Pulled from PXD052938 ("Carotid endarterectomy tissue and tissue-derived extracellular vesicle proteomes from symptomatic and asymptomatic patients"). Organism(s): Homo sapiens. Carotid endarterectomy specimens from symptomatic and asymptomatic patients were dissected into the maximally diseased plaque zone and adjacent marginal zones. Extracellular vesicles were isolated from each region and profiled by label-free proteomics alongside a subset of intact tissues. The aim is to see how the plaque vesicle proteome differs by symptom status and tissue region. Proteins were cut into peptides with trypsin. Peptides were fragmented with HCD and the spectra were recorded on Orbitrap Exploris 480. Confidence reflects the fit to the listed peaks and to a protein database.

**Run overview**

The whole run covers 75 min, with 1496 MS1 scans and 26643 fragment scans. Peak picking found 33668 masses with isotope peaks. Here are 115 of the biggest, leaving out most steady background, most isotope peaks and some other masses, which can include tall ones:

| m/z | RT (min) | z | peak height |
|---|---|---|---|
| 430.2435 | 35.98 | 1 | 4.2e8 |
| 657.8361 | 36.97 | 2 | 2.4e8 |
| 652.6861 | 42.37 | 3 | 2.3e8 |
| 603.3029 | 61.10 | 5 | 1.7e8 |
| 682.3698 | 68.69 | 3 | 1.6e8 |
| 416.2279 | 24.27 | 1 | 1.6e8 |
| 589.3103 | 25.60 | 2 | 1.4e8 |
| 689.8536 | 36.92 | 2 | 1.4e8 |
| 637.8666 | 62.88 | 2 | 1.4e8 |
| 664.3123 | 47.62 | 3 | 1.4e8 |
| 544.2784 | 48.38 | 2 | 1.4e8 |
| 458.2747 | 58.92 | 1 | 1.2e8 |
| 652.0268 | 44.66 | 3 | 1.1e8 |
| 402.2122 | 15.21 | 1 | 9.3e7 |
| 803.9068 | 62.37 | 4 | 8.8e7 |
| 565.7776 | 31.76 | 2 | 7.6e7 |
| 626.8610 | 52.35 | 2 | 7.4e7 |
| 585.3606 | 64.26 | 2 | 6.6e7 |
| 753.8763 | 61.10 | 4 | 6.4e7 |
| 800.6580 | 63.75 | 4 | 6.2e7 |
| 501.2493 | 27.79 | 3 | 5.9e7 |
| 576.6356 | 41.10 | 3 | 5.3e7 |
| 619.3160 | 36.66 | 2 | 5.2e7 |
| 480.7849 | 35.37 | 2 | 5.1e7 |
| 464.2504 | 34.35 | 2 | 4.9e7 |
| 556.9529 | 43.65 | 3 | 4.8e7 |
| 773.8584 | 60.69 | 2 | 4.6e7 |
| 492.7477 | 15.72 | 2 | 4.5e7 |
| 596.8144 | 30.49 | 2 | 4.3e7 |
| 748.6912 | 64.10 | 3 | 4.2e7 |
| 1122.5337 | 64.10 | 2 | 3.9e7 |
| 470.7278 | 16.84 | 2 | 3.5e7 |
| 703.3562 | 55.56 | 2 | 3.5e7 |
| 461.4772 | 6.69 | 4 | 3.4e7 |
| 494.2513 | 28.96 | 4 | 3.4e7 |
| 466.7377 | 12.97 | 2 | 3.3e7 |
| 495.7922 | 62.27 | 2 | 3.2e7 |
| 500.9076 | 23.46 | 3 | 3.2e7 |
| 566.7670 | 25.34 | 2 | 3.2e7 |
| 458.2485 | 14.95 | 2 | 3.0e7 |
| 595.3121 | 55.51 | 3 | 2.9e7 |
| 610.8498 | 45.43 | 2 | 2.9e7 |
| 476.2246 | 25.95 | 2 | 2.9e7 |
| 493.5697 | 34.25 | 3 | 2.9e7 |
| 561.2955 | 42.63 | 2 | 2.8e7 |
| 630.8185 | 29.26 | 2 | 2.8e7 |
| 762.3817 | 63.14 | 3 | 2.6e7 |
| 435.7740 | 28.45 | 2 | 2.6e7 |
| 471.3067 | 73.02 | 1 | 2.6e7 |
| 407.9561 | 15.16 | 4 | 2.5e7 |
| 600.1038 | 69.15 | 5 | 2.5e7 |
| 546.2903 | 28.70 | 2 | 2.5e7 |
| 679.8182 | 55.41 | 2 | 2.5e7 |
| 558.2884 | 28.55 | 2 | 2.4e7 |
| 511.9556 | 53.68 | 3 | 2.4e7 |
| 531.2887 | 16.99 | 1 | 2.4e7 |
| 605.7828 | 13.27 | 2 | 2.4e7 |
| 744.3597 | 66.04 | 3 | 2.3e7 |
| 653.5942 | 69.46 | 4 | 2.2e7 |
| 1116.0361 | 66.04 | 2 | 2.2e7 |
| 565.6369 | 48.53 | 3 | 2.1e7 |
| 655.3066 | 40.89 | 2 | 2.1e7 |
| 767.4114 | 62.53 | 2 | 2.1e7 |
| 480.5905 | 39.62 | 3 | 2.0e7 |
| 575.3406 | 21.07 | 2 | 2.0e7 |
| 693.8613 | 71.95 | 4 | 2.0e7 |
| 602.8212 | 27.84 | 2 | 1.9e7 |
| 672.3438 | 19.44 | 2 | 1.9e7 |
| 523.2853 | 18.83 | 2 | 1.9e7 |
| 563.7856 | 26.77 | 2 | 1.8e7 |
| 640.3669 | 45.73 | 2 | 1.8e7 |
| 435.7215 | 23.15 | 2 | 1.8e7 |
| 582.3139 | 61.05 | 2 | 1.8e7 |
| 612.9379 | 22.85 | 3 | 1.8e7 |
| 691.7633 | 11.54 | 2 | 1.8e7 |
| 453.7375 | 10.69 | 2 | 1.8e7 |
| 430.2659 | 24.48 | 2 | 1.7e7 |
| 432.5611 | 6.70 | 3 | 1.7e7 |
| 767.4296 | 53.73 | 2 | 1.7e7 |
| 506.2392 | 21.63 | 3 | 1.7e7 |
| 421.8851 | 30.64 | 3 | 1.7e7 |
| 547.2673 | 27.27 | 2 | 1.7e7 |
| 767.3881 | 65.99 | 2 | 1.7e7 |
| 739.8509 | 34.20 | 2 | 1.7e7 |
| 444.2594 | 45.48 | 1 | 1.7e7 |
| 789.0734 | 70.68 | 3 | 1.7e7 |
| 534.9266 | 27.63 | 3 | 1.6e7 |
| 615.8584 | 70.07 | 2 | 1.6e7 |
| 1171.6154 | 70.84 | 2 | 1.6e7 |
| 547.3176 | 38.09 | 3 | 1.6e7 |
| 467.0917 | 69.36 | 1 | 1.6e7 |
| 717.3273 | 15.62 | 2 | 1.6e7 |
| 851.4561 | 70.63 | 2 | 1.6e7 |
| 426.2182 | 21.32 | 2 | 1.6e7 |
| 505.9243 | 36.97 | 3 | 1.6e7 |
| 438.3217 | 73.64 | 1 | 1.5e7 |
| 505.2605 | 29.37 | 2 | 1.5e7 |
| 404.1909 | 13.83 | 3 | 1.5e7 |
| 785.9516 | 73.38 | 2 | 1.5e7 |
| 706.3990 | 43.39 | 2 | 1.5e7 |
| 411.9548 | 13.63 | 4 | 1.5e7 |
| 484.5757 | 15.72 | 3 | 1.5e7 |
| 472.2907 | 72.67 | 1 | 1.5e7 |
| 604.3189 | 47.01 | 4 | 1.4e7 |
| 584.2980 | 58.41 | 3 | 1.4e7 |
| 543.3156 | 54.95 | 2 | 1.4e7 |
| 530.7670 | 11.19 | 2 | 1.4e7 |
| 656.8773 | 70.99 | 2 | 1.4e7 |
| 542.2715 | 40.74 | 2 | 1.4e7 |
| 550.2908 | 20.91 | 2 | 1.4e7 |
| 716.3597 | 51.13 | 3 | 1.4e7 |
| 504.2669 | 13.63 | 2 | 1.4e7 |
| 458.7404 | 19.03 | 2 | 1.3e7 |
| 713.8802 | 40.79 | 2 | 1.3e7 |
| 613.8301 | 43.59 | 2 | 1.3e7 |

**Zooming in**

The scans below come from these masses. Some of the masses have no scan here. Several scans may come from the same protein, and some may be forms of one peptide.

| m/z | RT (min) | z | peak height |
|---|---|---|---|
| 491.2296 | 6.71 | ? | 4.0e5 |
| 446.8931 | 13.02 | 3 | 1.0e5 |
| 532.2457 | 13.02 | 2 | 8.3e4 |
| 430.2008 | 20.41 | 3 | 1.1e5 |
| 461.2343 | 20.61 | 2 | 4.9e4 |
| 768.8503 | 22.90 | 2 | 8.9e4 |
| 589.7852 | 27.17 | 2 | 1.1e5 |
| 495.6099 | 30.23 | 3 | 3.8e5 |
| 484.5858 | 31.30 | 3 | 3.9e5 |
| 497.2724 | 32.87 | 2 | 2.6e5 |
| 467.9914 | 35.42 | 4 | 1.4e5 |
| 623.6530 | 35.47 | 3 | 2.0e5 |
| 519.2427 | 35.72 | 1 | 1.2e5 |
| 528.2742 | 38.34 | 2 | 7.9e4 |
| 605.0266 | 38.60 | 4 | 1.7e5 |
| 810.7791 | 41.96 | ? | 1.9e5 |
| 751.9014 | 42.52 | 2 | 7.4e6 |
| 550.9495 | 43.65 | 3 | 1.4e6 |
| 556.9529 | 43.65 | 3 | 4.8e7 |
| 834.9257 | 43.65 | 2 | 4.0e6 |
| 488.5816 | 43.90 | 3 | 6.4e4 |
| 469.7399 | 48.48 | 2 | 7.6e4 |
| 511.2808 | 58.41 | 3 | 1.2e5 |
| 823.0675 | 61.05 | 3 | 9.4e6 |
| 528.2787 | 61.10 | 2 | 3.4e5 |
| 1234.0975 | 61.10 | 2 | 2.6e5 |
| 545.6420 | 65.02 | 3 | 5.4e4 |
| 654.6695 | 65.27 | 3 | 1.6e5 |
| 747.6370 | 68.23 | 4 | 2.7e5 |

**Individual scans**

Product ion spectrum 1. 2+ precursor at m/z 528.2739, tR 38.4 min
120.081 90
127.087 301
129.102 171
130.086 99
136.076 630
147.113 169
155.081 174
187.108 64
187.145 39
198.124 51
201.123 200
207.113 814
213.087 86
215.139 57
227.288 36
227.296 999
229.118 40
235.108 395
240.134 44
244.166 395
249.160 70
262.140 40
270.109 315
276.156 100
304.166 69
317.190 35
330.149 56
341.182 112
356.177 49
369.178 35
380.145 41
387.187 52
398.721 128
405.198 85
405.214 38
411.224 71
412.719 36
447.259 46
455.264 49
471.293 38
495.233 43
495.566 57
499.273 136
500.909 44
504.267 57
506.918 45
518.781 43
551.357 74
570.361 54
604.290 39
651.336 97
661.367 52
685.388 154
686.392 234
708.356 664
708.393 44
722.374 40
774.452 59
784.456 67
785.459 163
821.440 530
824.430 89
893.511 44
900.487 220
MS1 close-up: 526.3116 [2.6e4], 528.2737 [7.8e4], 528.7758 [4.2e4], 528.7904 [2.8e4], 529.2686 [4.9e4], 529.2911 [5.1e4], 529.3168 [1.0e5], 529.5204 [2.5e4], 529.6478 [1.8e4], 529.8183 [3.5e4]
Fragment ions: 147.113 y1 +K | 276.156 y2 +E | 405.198 y3 +E | 504.267 y4 +V | 651.336 y5 +F | 708.356 y6 +G | 821.440 y7 +I | 411.224 y7++ | 235.108 b2 +AY | 405.214 b4 +IG | 129.102 y1-H2O | 130.086 y1-NH3 | 387.187 y3-H2O | 207.113 a2 | 201.123 int(VE-CO) | 229.118 int(VE) | 304.166 int(GFV) | 120.081 imm F | 136.076 imm Y
Top hit: AYIGFVEEK
Certainty: near certain, 99%

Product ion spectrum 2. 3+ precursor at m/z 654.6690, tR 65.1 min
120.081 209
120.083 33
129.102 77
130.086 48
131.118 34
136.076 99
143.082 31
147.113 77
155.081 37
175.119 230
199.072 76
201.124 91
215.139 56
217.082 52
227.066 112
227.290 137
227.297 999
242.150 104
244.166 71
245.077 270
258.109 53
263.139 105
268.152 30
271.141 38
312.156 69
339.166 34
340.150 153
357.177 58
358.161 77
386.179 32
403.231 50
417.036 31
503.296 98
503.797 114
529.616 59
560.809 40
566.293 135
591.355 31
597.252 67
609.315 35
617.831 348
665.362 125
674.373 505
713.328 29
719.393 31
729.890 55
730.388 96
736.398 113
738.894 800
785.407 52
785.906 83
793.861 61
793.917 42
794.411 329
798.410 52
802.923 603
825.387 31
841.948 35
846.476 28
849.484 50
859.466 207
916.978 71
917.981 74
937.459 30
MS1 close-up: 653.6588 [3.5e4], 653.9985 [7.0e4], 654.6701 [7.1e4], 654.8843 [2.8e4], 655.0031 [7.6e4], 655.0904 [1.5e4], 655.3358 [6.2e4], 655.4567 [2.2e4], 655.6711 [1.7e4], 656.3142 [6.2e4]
Fragment ions: 175.119 y1 +R | 403.231 y3 +ID | 566.293 y4 +Y | 665.362 y5 +V | 736.398 y6 +A | 849.484 y7 +L | 503.296 y8++ +R | 560.809 y9++ +D | 617.831 y10++ +N | 674.373 y11++ +L | 738.894 y12++ +E | 802.923 y13++ +Q | 859.466 y14++ +L | 916.978 y15++ +D | 245.077 b2 +ED | 358.161 b3 +L | 609.315 y10-NH3++ | 729.890 y12-H2O++ | 793.917 y13-H2O++ | 794.411 y13-NH3++ | 227.066 b2-H2O | 340.150 b3-H2O | 597.252 b5-H2O | 217.082 a2 | 242.150 int(LQ) | 258.109 int(QE) | 263.139 int(VY) | 357.177 int(DLQ) | 386.179 int(NDR) | 136.076 imm Y | 503.797 y8++ iso1 | 730.388 y12-H2O++ iso1
Top hit: EDLQELNDRLAVYIDR
Certainty: near certain, 99%

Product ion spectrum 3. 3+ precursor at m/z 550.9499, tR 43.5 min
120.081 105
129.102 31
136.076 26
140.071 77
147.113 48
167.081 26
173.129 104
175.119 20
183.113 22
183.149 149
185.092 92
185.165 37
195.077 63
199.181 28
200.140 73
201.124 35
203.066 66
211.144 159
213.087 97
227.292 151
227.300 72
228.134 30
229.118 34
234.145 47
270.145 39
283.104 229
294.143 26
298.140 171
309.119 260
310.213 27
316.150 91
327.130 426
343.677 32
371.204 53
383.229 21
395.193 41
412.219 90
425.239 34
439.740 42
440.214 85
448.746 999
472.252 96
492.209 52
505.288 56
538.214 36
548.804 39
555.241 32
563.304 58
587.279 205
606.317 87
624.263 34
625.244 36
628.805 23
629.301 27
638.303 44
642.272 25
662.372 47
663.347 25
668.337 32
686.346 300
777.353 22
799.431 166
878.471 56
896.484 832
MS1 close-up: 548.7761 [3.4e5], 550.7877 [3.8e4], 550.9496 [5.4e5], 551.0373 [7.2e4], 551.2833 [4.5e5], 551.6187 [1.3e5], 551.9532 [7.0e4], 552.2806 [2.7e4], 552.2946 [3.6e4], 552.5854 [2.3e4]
Fragment ions: 147.113 y1 +K | 234.145 y2 +S | 371.204 y3 +H | 472.252 y4 +T | 587.279 y5 +D | 294.143 y5++ | 686.346 y6 +V | 343.677 y6++ | 799.431 y7 +L | 896.484 y8 +P | 448.746 y8++ | 505.288 y9++ +L | 548.804 y10++ +S | 606.317 y11++ +D | 213.087 b2 +E(-h2o)T | 327.130 b3 +N | 440.214 b4 +L | 555.241 b5 +D | 642.272 b6 +S | 129.102 y1-H2O | 668.337 y6-H2O | 878.471 y8-H2O | 439.740 y8-H2O++ | 195.077 b2-H2O | 309.119 b3-H2O | 538.214 b5-NH3 | 624.263 b6-H2O | 625.244 b6-NH3 | 185.092 a2 | 412.219 a4 | 173.129 int(SL-CO) | 183.113 int(SL-H2O) | 183.149 int(LP-CO) | 200.140 int(NL-CO) | 201.124 int(SL) | 203.066 int(DS) | 211.144 int(LP) | 228.134 int(NL) | 229.118 int(LD) | 298.140 int(LDS-H2O) | 310.213 int(PLV) | 316.150 int(LDS) | 425.239 int(PLVD) | 663.347 int(PLVDTH)
Top hit: E(-h2o)TNLDSLPLVDTHSK
Certainty: toss-up, 45%
Could also be: ET(-h2o)NLDSLPLVDTHSK, toss-up, 45%

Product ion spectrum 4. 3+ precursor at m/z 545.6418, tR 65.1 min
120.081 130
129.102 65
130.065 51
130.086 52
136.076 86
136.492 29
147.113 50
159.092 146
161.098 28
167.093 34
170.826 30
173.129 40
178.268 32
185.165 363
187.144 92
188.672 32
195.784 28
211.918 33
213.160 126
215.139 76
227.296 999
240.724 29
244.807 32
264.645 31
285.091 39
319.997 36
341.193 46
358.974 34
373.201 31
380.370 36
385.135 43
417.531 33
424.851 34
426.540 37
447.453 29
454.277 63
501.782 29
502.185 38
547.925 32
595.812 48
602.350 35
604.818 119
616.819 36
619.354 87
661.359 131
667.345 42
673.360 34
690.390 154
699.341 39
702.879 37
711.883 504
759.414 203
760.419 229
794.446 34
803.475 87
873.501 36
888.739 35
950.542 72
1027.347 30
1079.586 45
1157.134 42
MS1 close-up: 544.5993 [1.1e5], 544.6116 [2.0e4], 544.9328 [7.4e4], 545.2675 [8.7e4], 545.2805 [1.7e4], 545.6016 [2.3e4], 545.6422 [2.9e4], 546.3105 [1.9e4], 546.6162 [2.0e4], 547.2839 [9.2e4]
Fragment ions: 147.113 y1 +K | 619.354 y5 | 690.390 y6 +A | 803.475 y7 +L | 950.542 y8 +F | 1079.586 y9 +E | 604.818 y10++ +E | 661.359 y11++ +L | 711.883 y12++ +T | 213.160 b2 +LV | 129.102 y1-H2O | 130.086 y1-NH3 | 673.360 y6-NH3 | 595.812 y10-H2O++ | 702.879 y12-H2O++ | 185.165 a2 | 120.081 imm F
Top hit: LVTLEEFLASTQRK
Certainty: near certain, 99%

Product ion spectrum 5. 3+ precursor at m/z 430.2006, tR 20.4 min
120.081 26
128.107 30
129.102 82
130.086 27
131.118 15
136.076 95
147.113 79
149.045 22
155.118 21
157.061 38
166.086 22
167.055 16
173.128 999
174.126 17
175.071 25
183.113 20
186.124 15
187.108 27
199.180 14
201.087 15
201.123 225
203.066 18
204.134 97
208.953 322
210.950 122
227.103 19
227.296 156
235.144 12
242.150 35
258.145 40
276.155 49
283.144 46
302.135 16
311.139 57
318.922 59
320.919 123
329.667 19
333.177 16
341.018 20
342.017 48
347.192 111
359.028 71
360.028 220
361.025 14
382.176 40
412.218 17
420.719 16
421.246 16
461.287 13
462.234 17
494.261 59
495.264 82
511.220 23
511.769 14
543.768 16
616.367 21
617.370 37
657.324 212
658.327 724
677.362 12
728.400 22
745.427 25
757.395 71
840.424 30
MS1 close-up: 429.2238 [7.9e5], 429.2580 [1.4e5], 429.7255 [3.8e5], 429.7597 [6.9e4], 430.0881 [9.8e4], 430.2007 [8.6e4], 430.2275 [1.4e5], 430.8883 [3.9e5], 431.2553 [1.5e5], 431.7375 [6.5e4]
Fragment ions: 147.113 y1 +K | 461.287 y3 +WK | 677.362 y5 +TD | 840.424 y6 +Y | 420.719 y6++ | 543.768 y8++ +VM(ox) | 203.066 b2 +SD | 302.135 b3 +V | 129.102 y1-H2O | 130.086 y1-NH3 | 511.769 y8-CH4SO++ | 175.071 a2 | 136.076 imm Y
Top hit: SDVM(ox)YTDWKK
Certainty: very likely, 90%

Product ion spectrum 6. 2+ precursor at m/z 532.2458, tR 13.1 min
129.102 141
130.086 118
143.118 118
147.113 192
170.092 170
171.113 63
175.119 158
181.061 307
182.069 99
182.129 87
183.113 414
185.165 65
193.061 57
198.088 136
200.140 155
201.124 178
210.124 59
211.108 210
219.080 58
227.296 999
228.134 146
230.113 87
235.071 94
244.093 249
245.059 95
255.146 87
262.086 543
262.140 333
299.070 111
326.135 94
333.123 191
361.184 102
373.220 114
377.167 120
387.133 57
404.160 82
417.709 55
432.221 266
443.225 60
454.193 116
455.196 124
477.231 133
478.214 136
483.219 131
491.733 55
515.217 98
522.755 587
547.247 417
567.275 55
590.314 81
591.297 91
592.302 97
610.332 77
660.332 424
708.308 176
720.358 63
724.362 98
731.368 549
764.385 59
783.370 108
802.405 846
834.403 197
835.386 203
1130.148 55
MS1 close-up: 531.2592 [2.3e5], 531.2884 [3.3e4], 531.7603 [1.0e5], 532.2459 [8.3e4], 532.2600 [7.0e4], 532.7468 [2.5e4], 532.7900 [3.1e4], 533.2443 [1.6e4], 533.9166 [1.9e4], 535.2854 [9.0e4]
Fragment ions: 175.119 y1 +R | 361.184 y3 +AD | 432.221 y4 +A | 547.247 y5 +D | 660.332 y6 +L | 731.368 y7 +A | 802.405 y8 +A | 262.086 b2 +NM(ox) | 333.123 b3 +A | 404.160 b4 +A | 198.088 b2-CH4SO | 245.059 b2-NH3 | 387.133 b4-NH3
Top hit: NM(ox)AALDAADR
Certainty: near certain, 99%

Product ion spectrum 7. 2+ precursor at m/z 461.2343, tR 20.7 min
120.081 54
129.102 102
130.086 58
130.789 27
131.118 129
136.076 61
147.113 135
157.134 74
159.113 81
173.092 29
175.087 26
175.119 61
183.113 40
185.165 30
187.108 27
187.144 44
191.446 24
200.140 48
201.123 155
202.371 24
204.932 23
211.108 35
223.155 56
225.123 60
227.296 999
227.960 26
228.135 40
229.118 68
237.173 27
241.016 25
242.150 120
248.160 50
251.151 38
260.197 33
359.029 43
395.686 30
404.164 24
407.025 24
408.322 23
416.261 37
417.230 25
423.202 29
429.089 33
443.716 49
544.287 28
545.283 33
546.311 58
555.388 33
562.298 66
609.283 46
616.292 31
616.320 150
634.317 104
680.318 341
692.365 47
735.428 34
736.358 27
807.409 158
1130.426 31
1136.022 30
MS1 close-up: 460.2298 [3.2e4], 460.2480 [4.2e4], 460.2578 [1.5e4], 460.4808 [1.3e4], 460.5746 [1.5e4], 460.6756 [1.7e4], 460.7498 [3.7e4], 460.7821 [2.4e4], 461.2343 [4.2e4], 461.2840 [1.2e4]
Fragment ions: 175.119 y1 +R | 423.202 y3 +M(ox)T | 609.283 y4 +W | 680.318 y5 +A | 242.150 b2 +LQ | 545.283 y4-CH4SO | 616.320 y5-CH4SO | 395.686 y6-H2O++ | 225.123 b2-NH3
Top hit: LQAWM(ox)TR
Certainty: toss-up, 60%
Could also be: other, toss-up, 40%

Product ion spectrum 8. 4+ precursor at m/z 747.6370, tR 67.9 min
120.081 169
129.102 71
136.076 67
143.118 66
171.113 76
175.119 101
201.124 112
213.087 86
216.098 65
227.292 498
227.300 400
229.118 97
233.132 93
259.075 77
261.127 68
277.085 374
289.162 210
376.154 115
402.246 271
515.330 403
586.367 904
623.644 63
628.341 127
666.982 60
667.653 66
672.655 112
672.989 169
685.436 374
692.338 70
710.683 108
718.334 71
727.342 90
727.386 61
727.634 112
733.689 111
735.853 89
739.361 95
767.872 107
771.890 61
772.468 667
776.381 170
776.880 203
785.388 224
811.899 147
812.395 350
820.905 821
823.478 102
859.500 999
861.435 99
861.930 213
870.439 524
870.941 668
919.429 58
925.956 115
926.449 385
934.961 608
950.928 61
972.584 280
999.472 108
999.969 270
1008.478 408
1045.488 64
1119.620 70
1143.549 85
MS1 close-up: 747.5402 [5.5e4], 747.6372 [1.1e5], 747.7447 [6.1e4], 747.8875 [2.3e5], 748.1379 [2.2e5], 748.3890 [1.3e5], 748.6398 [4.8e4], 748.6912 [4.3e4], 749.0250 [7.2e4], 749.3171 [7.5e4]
Fragment ions: 175.119 y1 +R | 289.162 y2 +N | 402.246 y3 +I | 515.330 y4 +L | 586.367 y5 +A | 685.436 y6 +V | 772.468 y7 +S | 859.500 y8 +S | 972.584 y9 +L | 1119.620 y10 +M(ox) | 216.098 b2 +QS | 692.338 b12++ | 735.853 b13++ +S | 785.388 b14++ +V | 820.905 b15++ +A | 870.439 b16++ +V | 934.961 b17++ +E | 623.644 b17+++ | 1008.478 b18++ +M(ox) | 672.655 b18+++ | 739.361 b20+++ +LS | 727.342 b13-NH3++ | 776.381 b14-H2O++ | 776.880 b14-NH3++ | 811.899 b15-H2O++ | 812.395 b15-NH3++ | 861.435 b16-H2O++ | 861.930 b16-NH3++ | 925.956 b17-H2O++ | 926.449 b17-NH3++ | 999.472 b18-H2O++ | 999.969 b18-NH3++ | 1143.549 b21-NH3++ | 143.118 int(VA-CO) | 171.113 int(VA) | 201.124 int(LS) | 229.118 int(VE) | 233.132 int(M(ox)L-CO) | 259.075 int(EM(ox)-H2O) | 261.127 int(M(ox)L) | 277.085 int(EM(ox)) | 376.154 int(VEM(ox)) | 672.989 b18+++ iso1 | 870.941 b16++ iso1
Top hit: QSPEHNLTHPELSVAVEM(ox)LSSVALINR
Certainty: near certain, 99%

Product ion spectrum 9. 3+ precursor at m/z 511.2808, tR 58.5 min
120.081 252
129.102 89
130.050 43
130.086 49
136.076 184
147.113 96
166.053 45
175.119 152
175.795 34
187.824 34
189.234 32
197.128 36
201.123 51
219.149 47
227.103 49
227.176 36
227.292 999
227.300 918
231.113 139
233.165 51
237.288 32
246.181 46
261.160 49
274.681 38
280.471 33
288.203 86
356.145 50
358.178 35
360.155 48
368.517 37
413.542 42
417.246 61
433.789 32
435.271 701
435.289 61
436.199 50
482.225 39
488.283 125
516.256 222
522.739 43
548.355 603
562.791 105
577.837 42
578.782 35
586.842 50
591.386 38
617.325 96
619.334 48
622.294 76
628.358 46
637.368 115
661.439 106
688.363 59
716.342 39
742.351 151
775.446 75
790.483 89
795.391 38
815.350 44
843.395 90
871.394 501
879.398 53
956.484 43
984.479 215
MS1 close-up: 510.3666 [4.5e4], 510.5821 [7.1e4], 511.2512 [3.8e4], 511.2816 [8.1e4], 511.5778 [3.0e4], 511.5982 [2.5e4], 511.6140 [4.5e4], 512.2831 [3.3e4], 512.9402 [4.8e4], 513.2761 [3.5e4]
Fragment ions: 175.119 y1 +R | 288.203 y2 +L | 435.271 y3 +F | 548.355 y4 +I | 274.681 y4++ | 661.439 y5 +I | 790.483 y6 +E | 577.837 y9++ +RPE(-h2o) | 628.358 y10++ +T | 742.351 b6 | 871.394 b7 +E | 436.199 b7++ | 984.479 b8 +I | 360.155 b3-H2O | 516.256 b4-H2O | 843.395 a7 | 956.484 a8 | 227.176 int(II) | 233.165 int(IF-CO) | 261.160 int(IF) | 120.081 imm F
Top hit: EFTRPE(-h2o)EIIFLR
Certainty: long shot, 35%
Could also be: E(-h2o)FTRPEEIIFLR, long shot, 25%; EFT(-h2o)RPEEIIFLR, long shot, 25%; other, long shot, 15%

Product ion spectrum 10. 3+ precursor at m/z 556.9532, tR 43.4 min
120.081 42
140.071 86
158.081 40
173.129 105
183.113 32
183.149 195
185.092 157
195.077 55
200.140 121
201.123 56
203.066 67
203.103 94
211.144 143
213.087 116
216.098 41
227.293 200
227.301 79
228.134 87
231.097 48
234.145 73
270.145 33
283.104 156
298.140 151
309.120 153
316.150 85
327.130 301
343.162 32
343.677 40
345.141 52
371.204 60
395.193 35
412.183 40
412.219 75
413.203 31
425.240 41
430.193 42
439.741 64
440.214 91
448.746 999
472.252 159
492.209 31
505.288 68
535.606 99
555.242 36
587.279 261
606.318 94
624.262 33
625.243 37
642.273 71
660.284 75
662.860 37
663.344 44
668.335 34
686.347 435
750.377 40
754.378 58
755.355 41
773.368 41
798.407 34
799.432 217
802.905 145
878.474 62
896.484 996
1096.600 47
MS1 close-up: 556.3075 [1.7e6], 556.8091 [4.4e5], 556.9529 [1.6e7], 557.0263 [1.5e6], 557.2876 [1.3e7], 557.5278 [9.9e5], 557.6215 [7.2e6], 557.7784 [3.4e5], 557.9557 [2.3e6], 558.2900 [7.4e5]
Fragment ions: 234.145 y2 +SK | 371.204 y3 +H | 472.252 y4 +T | 587.279 y5 +D | 686.347 y6 +V | 343.677 y6++ | 799.432 y7 +L | 896.484 y8 +P | 448.746 y8++ | 505.288 y9++ +L | 1096.600 y10 +S | 606.318 y11++ +D | 662.860 y12++ +L | 231.097 b2 +ET | 345.141 b3 +N | 660.284 b6 +LDS | 773.368 b7 +L | 668.335 y6-H2O | 878.474 y8-H2O | 439.741 y8-H2O++ | 213.087 b2-H2O | 327.130 b3-H2O | 440.214 b4-H2O | 555.242 b5-H2O | 642.273 b6-H2O | 755.355 b7-H2O | 203.103 a2 | 173.129 int(SL-CO) | 183.113 int(SL-H2O) | 183.149 int(LP-CO) | 200.140 int(NL-CO) | 201.123 int(SL) | 203.066 int(DS) | 211.144 int(LP) | 216.098 int(TN) | 228.134 int(NL) | 298.140 int(LDS-H2O) | 316.150 int(LDS) | 343.162 int(NLD) | 413.203 int(DSLP) | 425.240 int(PLVD) | 430.193 int(NLDS) | 663.344 int(PLVDTH)
Top hit: ETNLDSLPLVDTHSK
Certainty: near certain, 99%

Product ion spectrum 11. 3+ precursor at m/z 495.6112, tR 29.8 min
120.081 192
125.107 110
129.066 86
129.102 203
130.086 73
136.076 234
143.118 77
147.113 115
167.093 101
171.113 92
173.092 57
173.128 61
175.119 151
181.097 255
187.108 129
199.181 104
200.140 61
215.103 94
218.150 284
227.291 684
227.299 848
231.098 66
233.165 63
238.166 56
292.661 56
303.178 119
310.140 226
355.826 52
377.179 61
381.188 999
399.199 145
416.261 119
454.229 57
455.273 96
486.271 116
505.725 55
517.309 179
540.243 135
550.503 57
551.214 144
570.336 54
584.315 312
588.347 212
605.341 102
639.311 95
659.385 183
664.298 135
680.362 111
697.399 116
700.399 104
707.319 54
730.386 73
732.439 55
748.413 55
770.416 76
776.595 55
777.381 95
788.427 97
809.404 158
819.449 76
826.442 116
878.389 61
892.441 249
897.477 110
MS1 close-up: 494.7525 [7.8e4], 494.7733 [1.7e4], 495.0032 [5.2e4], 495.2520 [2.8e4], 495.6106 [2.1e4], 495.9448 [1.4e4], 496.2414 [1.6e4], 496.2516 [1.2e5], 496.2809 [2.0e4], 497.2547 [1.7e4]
Fragment ions: 175.119 y1 +R | 303.178 y3 +AG | 416.261 y4 +L | 517.309 y5 +T | 588.347 y6 +A | 659.385 y7 +A | 788.427 y8 +E | 455.273 b4 | 584.315 b5 +E | 292.661 b5++ | 697.399 b6 +I | 826.442 b7 +E | 897.477 b8 +A | 570.336 y6-H2O | 770.416 y8-H2O | 238.166 b2-H2O | 120.081 b2-NH3++
Top hit: VRAQEIEAATLAGR
Certainty: near certain, 99%

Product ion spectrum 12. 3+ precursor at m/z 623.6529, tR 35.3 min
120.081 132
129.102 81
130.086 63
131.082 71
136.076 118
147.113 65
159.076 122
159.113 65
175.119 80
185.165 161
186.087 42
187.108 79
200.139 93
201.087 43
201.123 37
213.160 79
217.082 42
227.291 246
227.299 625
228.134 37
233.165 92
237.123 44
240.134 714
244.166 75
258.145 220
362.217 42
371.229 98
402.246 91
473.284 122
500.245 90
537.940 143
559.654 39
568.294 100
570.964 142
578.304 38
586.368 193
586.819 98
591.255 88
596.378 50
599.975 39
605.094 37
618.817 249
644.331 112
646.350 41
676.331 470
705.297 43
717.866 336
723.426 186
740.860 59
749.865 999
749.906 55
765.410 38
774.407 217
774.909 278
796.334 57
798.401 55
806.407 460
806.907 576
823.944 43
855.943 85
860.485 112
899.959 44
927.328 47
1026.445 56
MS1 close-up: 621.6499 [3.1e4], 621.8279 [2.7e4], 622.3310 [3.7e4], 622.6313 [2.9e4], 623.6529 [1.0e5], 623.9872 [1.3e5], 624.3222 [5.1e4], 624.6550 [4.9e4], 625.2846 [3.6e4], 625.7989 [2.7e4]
Fragment ions: 175.119 y1 +R | 402.246 y3 +LN | 473.284 y4 +A | 586.368 y5 +L | 723.426 y6 +H | 362.217 y6++ | 860.485 y7 +H | 568.294 y9++ +M(ox)Q | 618.817 y10++ +T | 676.331 y11++ +D | 749.865 y12++ +F | 806.407 y13++ +L | 537.940 y13+++ | 855.943 y14++ +V | 570.964 y14+++ | 599.975 y15+++ +S | 159.076 b2 +AS | 258.145 b3 +V | 371.229 b4 +L | 586.819 y10-CH4SO++ | 644.331 y11-CH4SO++ | 717.866 y12-CH4SO++ | 740.860 y12-H2O++ | 774.407 y13-CH4SO++ | 823.944 y14-CH4SO++ | 240.134 b3-H2O | 131.082 a2 | 159.113 int(SV-CO) | 185.165 int(VL-CO) | 187.108 int(SV) | 200.139 int(LN-CO) | 213.160 int(VL) | 217.082 int(DT) | 228.134 int(LN) | 120.081 imm F | 774.909 y13-CH4SO++ iso1 | 806.907 y13++ iso1
Top hit: ASVLFDTM(ox)QHHLALNR
Certainty: near certain, 99%

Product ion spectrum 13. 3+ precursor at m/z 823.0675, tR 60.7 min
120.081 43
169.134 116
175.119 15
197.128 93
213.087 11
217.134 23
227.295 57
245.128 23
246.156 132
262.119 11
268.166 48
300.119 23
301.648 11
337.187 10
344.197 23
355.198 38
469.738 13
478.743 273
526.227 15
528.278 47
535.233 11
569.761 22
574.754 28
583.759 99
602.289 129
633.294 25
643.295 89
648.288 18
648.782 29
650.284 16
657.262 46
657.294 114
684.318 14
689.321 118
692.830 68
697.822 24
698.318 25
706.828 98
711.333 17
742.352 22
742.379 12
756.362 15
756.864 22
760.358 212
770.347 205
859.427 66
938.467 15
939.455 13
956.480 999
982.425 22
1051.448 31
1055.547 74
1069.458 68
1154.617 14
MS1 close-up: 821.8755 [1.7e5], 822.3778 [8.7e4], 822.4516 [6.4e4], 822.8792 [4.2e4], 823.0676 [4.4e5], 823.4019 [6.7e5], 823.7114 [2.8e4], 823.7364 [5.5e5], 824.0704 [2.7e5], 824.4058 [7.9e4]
Fragment ions: 175.119 y1 +R | 246.156 y2 +A | 602.289 y6 | 301.648 y6++ | 689.321 y7 +S | 760.358 y8 +A | 859.427 y9 +V | 956.480 y10 +P | 478.743 y10++ | 1055.547 y11 +V | 528.278 y11++ | 1154.617 y12 +V | 262.119 b2 +FN | 657.262 b5 +EEH | 770.347 b6 +I | 982.425 b8 +PD | 1069.458 b9 +S | 535.233 b9++ | 583.759 b10++ +P | 657.294 b11++ +F | 706.828 b12++ +V | 756.362 b13++ +V | 742.352 y8-H2O | 938.467 y10-H2O | 939.455 y10-NH3 | 469.738 y10-H2O++ | 1051.448 b9-H2O | 526.227 b9-H2O++ | 574.754 b10-H2O++ | 648.288 b11-H2O++ | 648.782 b11-NH3++ | 697.822 b12-H2O++ | 698.318 b12-NH3++ | 169.134 int(VP-CO) | 197.128 int(VP) | 213.087 int(PD) | 217.134 int(PF-CO) | 245.128 int(PF) | 268.166 int(PVA) | 300.119 int(PDS) | 344.197 int(PFV) | 355.198 int(PVAS) | 120.081 imm F | 756.864 b13++ iso1
Top hit: FNEEHIPDSPFVVPVASPSGDAR
Certainty: near certain, 99%

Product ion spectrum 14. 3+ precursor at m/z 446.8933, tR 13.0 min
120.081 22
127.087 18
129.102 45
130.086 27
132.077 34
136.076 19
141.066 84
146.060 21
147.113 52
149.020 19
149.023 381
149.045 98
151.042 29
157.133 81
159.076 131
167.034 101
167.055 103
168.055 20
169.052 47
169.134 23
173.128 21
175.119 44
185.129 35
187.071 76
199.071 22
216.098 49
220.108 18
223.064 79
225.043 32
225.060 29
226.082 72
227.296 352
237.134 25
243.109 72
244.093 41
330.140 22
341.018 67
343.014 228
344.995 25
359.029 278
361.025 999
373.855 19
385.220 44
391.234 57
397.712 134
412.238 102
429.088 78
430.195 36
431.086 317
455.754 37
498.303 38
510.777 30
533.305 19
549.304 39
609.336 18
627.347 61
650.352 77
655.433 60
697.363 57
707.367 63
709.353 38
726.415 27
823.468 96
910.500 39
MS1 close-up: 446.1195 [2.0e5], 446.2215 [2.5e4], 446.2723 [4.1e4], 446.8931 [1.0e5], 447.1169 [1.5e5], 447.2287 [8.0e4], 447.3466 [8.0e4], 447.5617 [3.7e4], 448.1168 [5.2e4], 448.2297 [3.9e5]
Fragment ions: 147.113 y1 +K | 385.220 y3 +HT | 498.303 y4 +L | 627.347 y5 +E | 726.415 y6 +V | 823.468 y7 +P | 412.238 y7++ | 910.500 y8 +S | 455.754 y8++ | 187.071 b2 +GE | 129.102 y1-H2O | 130.086 y1-NH3 | 609.336 y5-H2O | 510.777 y9-H2O++ | 159.076 a2
Top hit: GENQSPVELHTK
Certainty: very likely, 90%

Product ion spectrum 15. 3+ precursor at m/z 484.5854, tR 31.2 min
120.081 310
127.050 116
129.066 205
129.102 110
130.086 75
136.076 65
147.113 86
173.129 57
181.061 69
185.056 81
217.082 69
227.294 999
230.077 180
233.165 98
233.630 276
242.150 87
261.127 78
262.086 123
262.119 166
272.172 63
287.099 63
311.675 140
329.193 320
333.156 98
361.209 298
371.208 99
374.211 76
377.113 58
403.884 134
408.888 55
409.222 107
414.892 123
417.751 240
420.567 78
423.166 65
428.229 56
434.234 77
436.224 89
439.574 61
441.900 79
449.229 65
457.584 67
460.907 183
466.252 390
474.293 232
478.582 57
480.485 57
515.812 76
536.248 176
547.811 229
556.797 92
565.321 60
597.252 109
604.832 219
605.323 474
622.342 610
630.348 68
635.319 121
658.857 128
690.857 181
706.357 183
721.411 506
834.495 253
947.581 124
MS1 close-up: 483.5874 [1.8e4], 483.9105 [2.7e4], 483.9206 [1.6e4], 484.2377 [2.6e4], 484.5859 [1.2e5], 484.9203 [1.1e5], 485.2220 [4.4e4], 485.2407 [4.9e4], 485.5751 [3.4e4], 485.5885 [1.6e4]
Fragment ions: 272.172 y2 +PR | 329.193 y3 +G | 466.252 y4 +H | 233.630 y4++ | 565.321 y5 +V | 622.342 y6 +G | 311.675 y6++ | 721.411 y7 +V | 361.209 y7++ | 834.495 y8 +L | 417.751 y8++ | 947.581 y9 +L | 474.293 y9++ | 547.811 y10++ +M(ox) | 604.832 y11++ +N | 441.900 y12+++ +N(deam) | 690.857 y13++ +G | 460.907 y13+++ | 129.066 b2 +AG | 449.229 y4-NH3 | 515.812 y10-CH4SO++ | 658.857 y13-CH4SO++ | 478.582 precursor-H2O+++ | 230.077 int(N(deam)N) | 261.127 int(M(ox)L) | 262.086 int(NM(ox)) | 287.099 int(GN(deam)N) | 374.211 int(M(ox)LL) | 377.113 int(N(deam)NM(ox))
Top hit: AGN(deam)NM(ox)LLVGVHGPR
Certainty: likely, 65%
Could also be: AGNN(deam)M(ox)LLVGVHGPR, long shot, 30%

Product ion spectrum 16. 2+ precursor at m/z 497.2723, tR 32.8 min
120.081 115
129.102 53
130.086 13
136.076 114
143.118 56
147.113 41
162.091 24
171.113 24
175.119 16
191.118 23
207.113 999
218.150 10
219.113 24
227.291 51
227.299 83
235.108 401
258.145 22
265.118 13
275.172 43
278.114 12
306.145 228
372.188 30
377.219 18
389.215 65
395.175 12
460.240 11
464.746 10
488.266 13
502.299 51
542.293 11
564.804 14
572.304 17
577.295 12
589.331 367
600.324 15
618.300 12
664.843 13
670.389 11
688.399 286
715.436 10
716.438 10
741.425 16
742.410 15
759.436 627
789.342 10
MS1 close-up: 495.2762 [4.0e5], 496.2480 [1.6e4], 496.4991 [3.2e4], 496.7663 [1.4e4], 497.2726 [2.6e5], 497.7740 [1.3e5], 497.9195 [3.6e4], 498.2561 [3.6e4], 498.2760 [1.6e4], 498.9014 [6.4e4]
Fragment ions: 147.113 y1 +K | 218.150 y2 +A | 275.172 y3 +G | 389.215 y4 +N | 502.299 y5 +L | 589.331 y6 +S | 688.399 y7 +V | 759.436 y8 +A | 235.108 b2 +SF | 306.145 b3 +A | 129.102 y1-H2O | 130.086 y1-NH3 | 258.145 y3-NH3 | 372.188 y4-NH3 | 572.304 y6-NH3 | 670.389 y7-H2O | 741.425 y8-H2O | 742.410 y8-NH3 | 207.113 a2 | 488.266 precursor-H2O++ | 143.118 int(AV-CO) | 171.113 int(AV) | 191.118 int(FA-CO) | 219.113 int(FA) | 120.081 imm F
Top hit: SFAVSLNGAK
Certainty: near certain, 99%

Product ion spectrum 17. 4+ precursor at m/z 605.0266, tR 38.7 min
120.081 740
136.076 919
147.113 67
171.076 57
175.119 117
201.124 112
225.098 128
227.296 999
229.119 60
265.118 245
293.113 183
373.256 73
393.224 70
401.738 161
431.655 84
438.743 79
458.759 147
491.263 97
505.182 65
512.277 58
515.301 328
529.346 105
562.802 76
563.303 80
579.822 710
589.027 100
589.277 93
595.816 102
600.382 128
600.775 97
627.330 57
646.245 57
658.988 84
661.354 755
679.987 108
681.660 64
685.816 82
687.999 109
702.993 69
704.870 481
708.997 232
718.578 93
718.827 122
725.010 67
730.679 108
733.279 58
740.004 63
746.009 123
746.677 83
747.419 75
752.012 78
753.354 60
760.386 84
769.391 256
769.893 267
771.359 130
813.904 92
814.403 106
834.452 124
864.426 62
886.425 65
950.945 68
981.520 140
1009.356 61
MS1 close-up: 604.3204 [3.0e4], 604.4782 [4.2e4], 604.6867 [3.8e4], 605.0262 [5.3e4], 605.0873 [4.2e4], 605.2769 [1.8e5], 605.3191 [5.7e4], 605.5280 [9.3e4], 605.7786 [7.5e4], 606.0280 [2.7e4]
Fragment ions: 175.119 y1 +R | 401.738 y6++ | 458.759 y7++ +N | 515.301 y8++ +L | 579.822 y9++ +E | 661.354 y10++ +Y | 704.870 y11++ +S | 769.391 y12++ +E | 886.425 y14++ +SM(ox) | 950.945 y15++ +E | 679.987 y16+++ +H | 708.997 y17+++ +S | 752.012 y18+++ +E | 293.113 b2 +YE | 646.245 b5 +SHE | 733.279 b6 +S | 1009.356 b8 +M(ox)E | 505.182 b8++ | 393.224 y6-NH3++ | 760.386 y12-H2O++ | 431.655 b7-H2O++ | 265.118 a2 | 589.027 precursor-CH4SO++++ | 600.775 precursor-NH3++++ | 225.098 int(SH) | 120.081 imm F | 136.076 imm Y | 589.277 precursor-CH4SO++++ iso1 | 769.893 y12++ iso1
Top hit: YESHESM(ox)ESYELNPFINRR
Certainty: near certain, 99%

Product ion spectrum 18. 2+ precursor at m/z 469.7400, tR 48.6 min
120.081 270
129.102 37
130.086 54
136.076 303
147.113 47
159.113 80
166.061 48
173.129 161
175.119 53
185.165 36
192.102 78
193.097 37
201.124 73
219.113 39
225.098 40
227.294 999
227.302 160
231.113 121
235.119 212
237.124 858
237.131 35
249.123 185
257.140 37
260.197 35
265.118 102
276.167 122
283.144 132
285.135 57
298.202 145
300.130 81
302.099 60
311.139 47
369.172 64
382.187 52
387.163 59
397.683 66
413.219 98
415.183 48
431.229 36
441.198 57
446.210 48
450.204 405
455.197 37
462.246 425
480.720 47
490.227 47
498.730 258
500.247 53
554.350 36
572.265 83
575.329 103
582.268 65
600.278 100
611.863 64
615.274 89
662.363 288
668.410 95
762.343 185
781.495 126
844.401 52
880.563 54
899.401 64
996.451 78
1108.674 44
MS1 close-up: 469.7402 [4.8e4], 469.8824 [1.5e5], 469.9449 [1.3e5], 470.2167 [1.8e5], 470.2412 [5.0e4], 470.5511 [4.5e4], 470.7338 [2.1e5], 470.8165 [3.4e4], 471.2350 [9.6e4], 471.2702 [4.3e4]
Fragment ions: 175.119 y1 +R | 276.167 y2 +T | 462.246 y3 +W | 575.329 y4 +I | 662.363 y5 +S | 249.123 a2 | 120.081 imm F
Top hit: EFSIWTR
Certainty: near certain, 98%

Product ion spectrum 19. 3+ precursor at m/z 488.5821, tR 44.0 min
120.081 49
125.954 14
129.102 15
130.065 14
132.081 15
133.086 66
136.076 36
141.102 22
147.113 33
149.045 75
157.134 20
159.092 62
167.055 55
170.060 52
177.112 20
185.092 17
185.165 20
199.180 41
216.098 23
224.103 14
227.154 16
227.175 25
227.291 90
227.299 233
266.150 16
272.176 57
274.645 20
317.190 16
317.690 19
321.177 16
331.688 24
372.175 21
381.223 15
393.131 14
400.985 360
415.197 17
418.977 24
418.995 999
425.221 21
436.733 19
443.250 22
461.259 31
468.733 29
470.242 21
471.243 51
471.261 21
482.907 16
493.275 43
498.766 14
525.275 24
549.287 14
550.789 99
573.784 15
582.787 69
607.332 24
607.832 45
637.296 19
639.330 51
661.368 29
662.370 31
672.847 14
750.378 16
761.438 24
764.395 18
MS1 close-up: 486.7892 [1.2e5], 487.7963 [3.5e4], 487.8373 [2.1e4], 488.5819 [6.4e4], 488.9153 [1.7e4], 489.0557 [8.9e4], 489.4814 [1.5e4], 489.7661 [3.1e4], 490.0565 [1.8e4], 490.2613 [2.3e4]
Fragment ions: 468.733 y7++ | 525.275 y8++ +L | 582.787 y9++ +D | 639.330 y10++ +I | 415.197 b3 +WID | 436.733 y7-CH4SO++ | 493.275 y8-CH4SO++ | 550.789 y9-CH4SO++ | 573.784 y9-H2O++ | 607.332 y10-CH4SO++ | 272.176 a2 | 482.907 precursor-NH3+++ | 159.092 imm W
Top hit: WIDLTM(ox)EDIRR
Certainty: very likely, 90%

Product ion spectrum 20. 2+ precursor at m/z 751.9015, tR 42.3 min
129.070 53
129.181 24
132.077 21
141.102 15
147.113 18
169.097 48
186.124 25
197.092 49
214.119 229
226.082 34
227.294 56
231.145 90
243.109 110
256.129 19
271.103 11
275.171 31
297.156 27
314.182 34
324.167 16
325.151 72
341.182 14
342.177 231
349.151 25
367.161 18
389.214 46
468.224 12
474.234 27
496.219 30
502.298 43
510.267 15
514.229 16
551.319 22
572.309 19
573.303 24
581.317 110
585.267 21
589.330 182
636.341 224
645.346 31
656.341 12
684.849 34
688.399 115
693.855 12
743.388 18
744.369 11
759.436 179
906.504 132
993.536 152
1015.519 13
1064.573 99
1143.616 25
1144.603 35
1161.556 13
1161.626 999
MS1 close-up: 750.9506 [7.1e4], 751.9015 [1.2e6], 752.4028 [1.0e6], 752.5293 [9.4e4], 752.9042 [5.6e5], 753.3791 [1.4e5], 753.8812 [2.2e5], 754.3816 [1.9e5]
Compared with scan 16, the neutral mass is about 509.26 Da heavier. The peaks in common include that scan's y1, y3, y4, y5, y6, y7 and y8. Moved by the same mass: scan 16's b2 to 744.369 (b7 here).
Fragment ions: 147.113 y1 +K | 275.171 y3 +GA | 389.214 y4 +N | 502.298 y5 +L | 589.330 y6 +S | 688.399 y7 +V | 759.436 y8 +A | 906.504 y9 +F | 993.536 y10 +S | 1064.573 y11 +A | 1161.626 y12 +P | 581.317 y12++ | 645.346 y13++ +Q | 214.119 b2 +VN | 342.177 b3 +Q | 510.267 b5 +PA | 744.369 b7 +SF | 572.309 y6-NH3 | 1143.616 y12-H2O | 1144.603 y12-NH3 | 636.341 y13-H2O++ | 693.855 y14-NH3++ | 197.092 b2-NH3 | 324.167 b3-H2O | 325.151 b3-NH3 | 186.124 a2 | 314.182 a3 | 743.388 precursor-NH3++ | 141.102 int(PA-CO) | 169.097 int(PA) | 243.109 int(NQ) | 256.129 int(PAS) | 297.156 int(QPA) | 474.234 int(PASFA) | 573.303 int(PASFAV)
Top hit: VNQPASFAVSLNGAK
Certainty: near certain, 99%

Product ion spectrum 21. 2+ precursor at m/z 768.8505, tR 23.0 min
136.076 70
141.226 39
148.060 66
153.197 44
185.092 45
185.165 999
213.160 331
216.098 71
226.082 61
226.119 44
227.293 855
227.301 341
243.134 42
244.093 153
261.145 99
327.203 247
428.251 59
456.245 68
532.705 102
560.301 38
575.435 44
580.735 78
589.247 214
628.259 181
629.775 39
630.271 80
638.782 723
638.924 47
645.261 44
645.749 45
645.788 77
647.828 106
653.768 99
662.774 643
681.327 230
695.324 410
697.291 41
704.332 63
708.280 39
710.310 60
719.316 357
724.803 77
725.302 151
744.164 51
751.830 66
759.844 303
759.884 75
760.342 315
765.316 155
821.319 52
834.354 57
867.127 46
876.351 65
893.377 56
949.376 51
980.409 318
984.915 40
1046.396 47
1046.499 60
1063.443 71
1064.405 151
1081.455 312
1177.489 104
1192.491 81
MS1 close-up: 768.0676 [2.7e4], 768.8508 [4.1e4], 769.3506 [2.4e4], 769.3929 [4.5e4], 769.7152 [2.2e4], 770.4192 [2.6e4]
Fragment ions: 148.060 y1 +E | 261.145 y2 +L | 628.259 y5 +HDD | 765.316 y6 +H | 893.377 y7 +Q | 980.409 y8 +S | 1081.455 y9 +T | 662.774 y11++ +NE | 719.316 y12++ +I | 213.160 b2 +VI | 327.203 b3 +N | 456.245 b4 +E | 1046.499 b9 | 638.782 b11++ +DD | 695.324 b12++ +L | 243.134 y2-H2O | 876.351 y7-NH3 | 1063.443 y9-H2O | 1192.491 y10-H2O | 653.768 y11-H2O++ | 710.310 y12-H2O++ | 629.775 b11-H2O++ | 630.271 b11-NH3++ | 185.165 a2 | 428.251 a4 | 759.844 precursor-H2O++ | 760.342 precursor-NH3++ | 216.098 int(SQ) | 226.082 int(NE-H2O) | 244.093 int(NE)
Top hit: VINETSQHHDDLE
Certainty: near certain, 99%

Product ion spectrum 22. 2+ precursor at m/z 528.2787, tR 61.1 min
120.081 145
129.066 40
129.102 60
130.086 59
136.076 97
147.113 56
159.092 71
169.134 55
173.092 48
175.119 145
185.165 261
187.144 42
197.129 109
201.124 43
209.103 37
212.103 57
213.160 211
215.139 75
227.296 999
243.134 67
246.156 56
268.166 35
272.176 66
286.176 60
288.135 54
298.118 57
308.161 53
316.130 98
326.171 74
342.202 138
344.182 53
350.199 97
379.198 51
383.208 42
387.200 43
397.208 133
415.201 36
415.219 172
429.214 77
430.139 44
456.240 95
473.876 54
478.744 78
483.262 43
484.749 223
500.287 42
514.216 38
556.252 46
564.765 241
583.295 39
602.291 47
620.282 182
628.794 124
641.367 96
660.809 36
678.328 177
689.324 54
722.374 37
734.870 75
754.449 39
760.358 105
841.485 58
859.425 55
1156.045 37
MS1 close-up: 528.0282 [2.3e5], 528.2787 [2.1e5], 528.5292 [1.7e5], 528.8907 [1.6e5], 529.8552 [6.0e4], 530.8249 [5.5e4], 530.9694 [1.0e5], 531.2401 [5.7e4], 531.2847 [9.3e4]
Compared with scan 13, the neutral mass is about 1411.64 Da lighter. Shared peaks include that scan's y1, y2, y6, y7, y8, y9 and y10++.
Fragment ions: 175.119 y1 +R | 246.156 y2 +A | 602.291 y6 | 689.324 y7 +S | 760.358 y8 +A | 859.425 y9 +V | 478.744 y10++ +P | 197.129 b2 +VP | 169.134 a2
Top hit: VPVASPSGDAR
Certainty: very likely, 90%

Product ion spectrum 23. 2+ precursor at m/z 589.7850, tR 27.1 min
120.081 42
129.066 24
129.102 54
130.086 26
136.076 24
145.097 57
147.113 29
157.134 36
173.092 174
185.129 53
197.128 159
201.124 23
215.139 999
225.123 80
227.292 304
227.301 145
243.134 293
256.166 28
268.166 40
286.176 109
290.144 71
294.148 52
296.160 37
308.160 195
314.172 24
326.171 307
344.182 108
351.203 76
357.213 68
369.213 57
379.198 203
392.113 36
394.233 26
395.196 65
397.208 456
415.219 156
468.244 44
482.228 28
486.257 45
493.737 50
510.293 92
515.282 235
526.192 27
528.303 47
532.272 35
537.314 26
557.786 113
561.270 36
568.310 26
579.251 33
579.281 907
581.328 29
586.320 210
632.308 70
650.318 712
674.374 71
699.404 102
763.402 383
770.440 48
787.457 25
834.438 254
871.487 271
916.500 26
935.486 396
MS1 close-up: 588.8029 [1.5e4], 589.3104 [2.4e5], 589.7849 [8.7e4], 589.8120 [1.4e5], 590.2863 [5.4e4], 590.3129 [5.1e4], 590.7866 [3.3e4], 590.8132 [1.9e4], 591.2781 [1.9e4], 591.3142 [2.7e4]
Fragment ions: 147.113 y1 +K | 537.314 y4 +AYR | 674.374 y5 +H | 787.457 y6 +I | 394.233 y6++ | 916.500 y7 +E | 532.272 y8++ +M(ox) | 392.113 b3 +DM(ox)E | 129.102 y1-H2O | 130.086 y1-NH3 | 557.786 precursor-CH4SO++ | 136.076 imm Y
Top hit: DM(ox)EIHAYRK
Certainty: very likely, 85%
Could also be: other, long shot, 15%

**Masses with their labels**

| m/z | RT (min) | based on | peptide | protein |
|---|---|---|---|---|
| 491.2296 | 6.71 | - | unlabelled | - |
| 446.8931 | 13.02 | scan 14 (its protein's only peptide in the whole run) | GENQSPVELHTK | CA3 (rests on one peptide) |
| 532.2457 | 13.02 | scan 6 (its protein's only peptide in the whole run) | NM(ox)AALDAADR | CDIPT (rests on one peptide) |
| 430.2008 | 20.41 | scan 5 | SDVM(ox)YTDWKK | ORM2 |
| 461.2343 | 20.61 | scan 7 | LQAWM(ox)TR (uncertain) | SNX9, if the peptide is right |
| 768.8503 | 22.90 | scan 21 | VINETSQHHDDLE | VIM |
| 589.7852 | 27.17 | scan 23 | DM(ox)EIHAYRK | LMNA |
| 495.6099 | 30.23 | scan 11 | VRAQEIEAATLAGR | SMTN |
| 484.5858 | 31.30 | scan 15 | AGN(deam)NM(ox)LLVGVHGPR (site uncertain) | FLNA |
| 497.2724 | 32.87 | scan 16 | SFAVSLNGAK | FLNA |
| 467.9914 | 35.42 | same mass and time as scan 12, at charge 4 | ASVLFDTM(ox)QHHLALNR | MAP1B |
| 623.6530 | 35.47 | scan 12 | ASVLFDTM(ox)QHHLALNR | MAP1B |
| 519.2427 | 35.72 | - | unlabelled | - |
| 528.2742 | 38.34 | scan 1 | AYIGFVEEK | PDLIM5 |
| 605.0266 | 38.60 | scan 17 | YESHESM(ox)ESYELNPFINRR | MGP |
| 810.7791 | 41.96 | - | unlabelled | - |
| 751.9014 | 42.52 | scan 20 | VNQPASFAVSLNGAK | FLNA |
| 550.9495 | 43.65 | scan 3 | E(-h2o)TNLDSLPLVDTHSK (site uncertain) | VIM |
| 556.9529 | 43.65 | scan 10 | ETNLDSLPLVDTHSK | VIM |
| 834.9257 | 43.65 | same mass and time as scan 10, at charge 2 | ETNLDSLPLVDTHSK | VIM |
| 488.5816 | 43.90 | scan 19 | WIDLTM(ox)EDIRR | PITPNB |
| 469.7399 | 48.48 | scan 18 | EFSIWTR | FLNA (or a close relative) |
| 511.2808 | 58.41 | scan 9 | EFTRPE(-h2o)EIIFLR (site uncertain) | FBLN1 |
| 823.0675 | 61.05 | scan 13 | FNEEHIPDSPFVVPVASPSGDAR | FLNA |
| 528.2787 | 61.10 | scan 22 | VPVASPSGDAR | FLNA |
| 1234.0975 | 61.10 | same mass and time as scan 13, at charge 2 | FNEEHIPDSPFVVPVASPSGDAR | FLNA |
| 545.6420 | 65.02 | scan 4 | LVTLEEFLASTQRK | NUCB1 |
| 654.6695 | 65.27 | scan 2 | EDLQELNDRLAVYIDR | LMNA |
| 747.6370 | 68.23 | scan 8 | QSPEHNLTHPELSVAVEM(ox)LSSVALINR | IQGAP1 |

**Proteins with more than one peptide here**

- Scans 2 and 23: 2 peptides of Prelamin-A/C (LMNA, P02545). These scans cover residues 33-48 and 370-378 of its 664 residues.
- Scans 3, 10 and 21: 2 peptides of Vimentin (VIM, P08670). These scans cover residues 425-439 and 454-466 of its 466 residues.
- Scans 13, 15, 16, 18, 20 and 22: 6 peptides of Filamin-A (FLNA, P21333). These scans cover residues 2258-2264, 2311-2333, 2347-2361 and 2585-2598 of its 2647 residues. 1 of the peptides could also come from a close relative.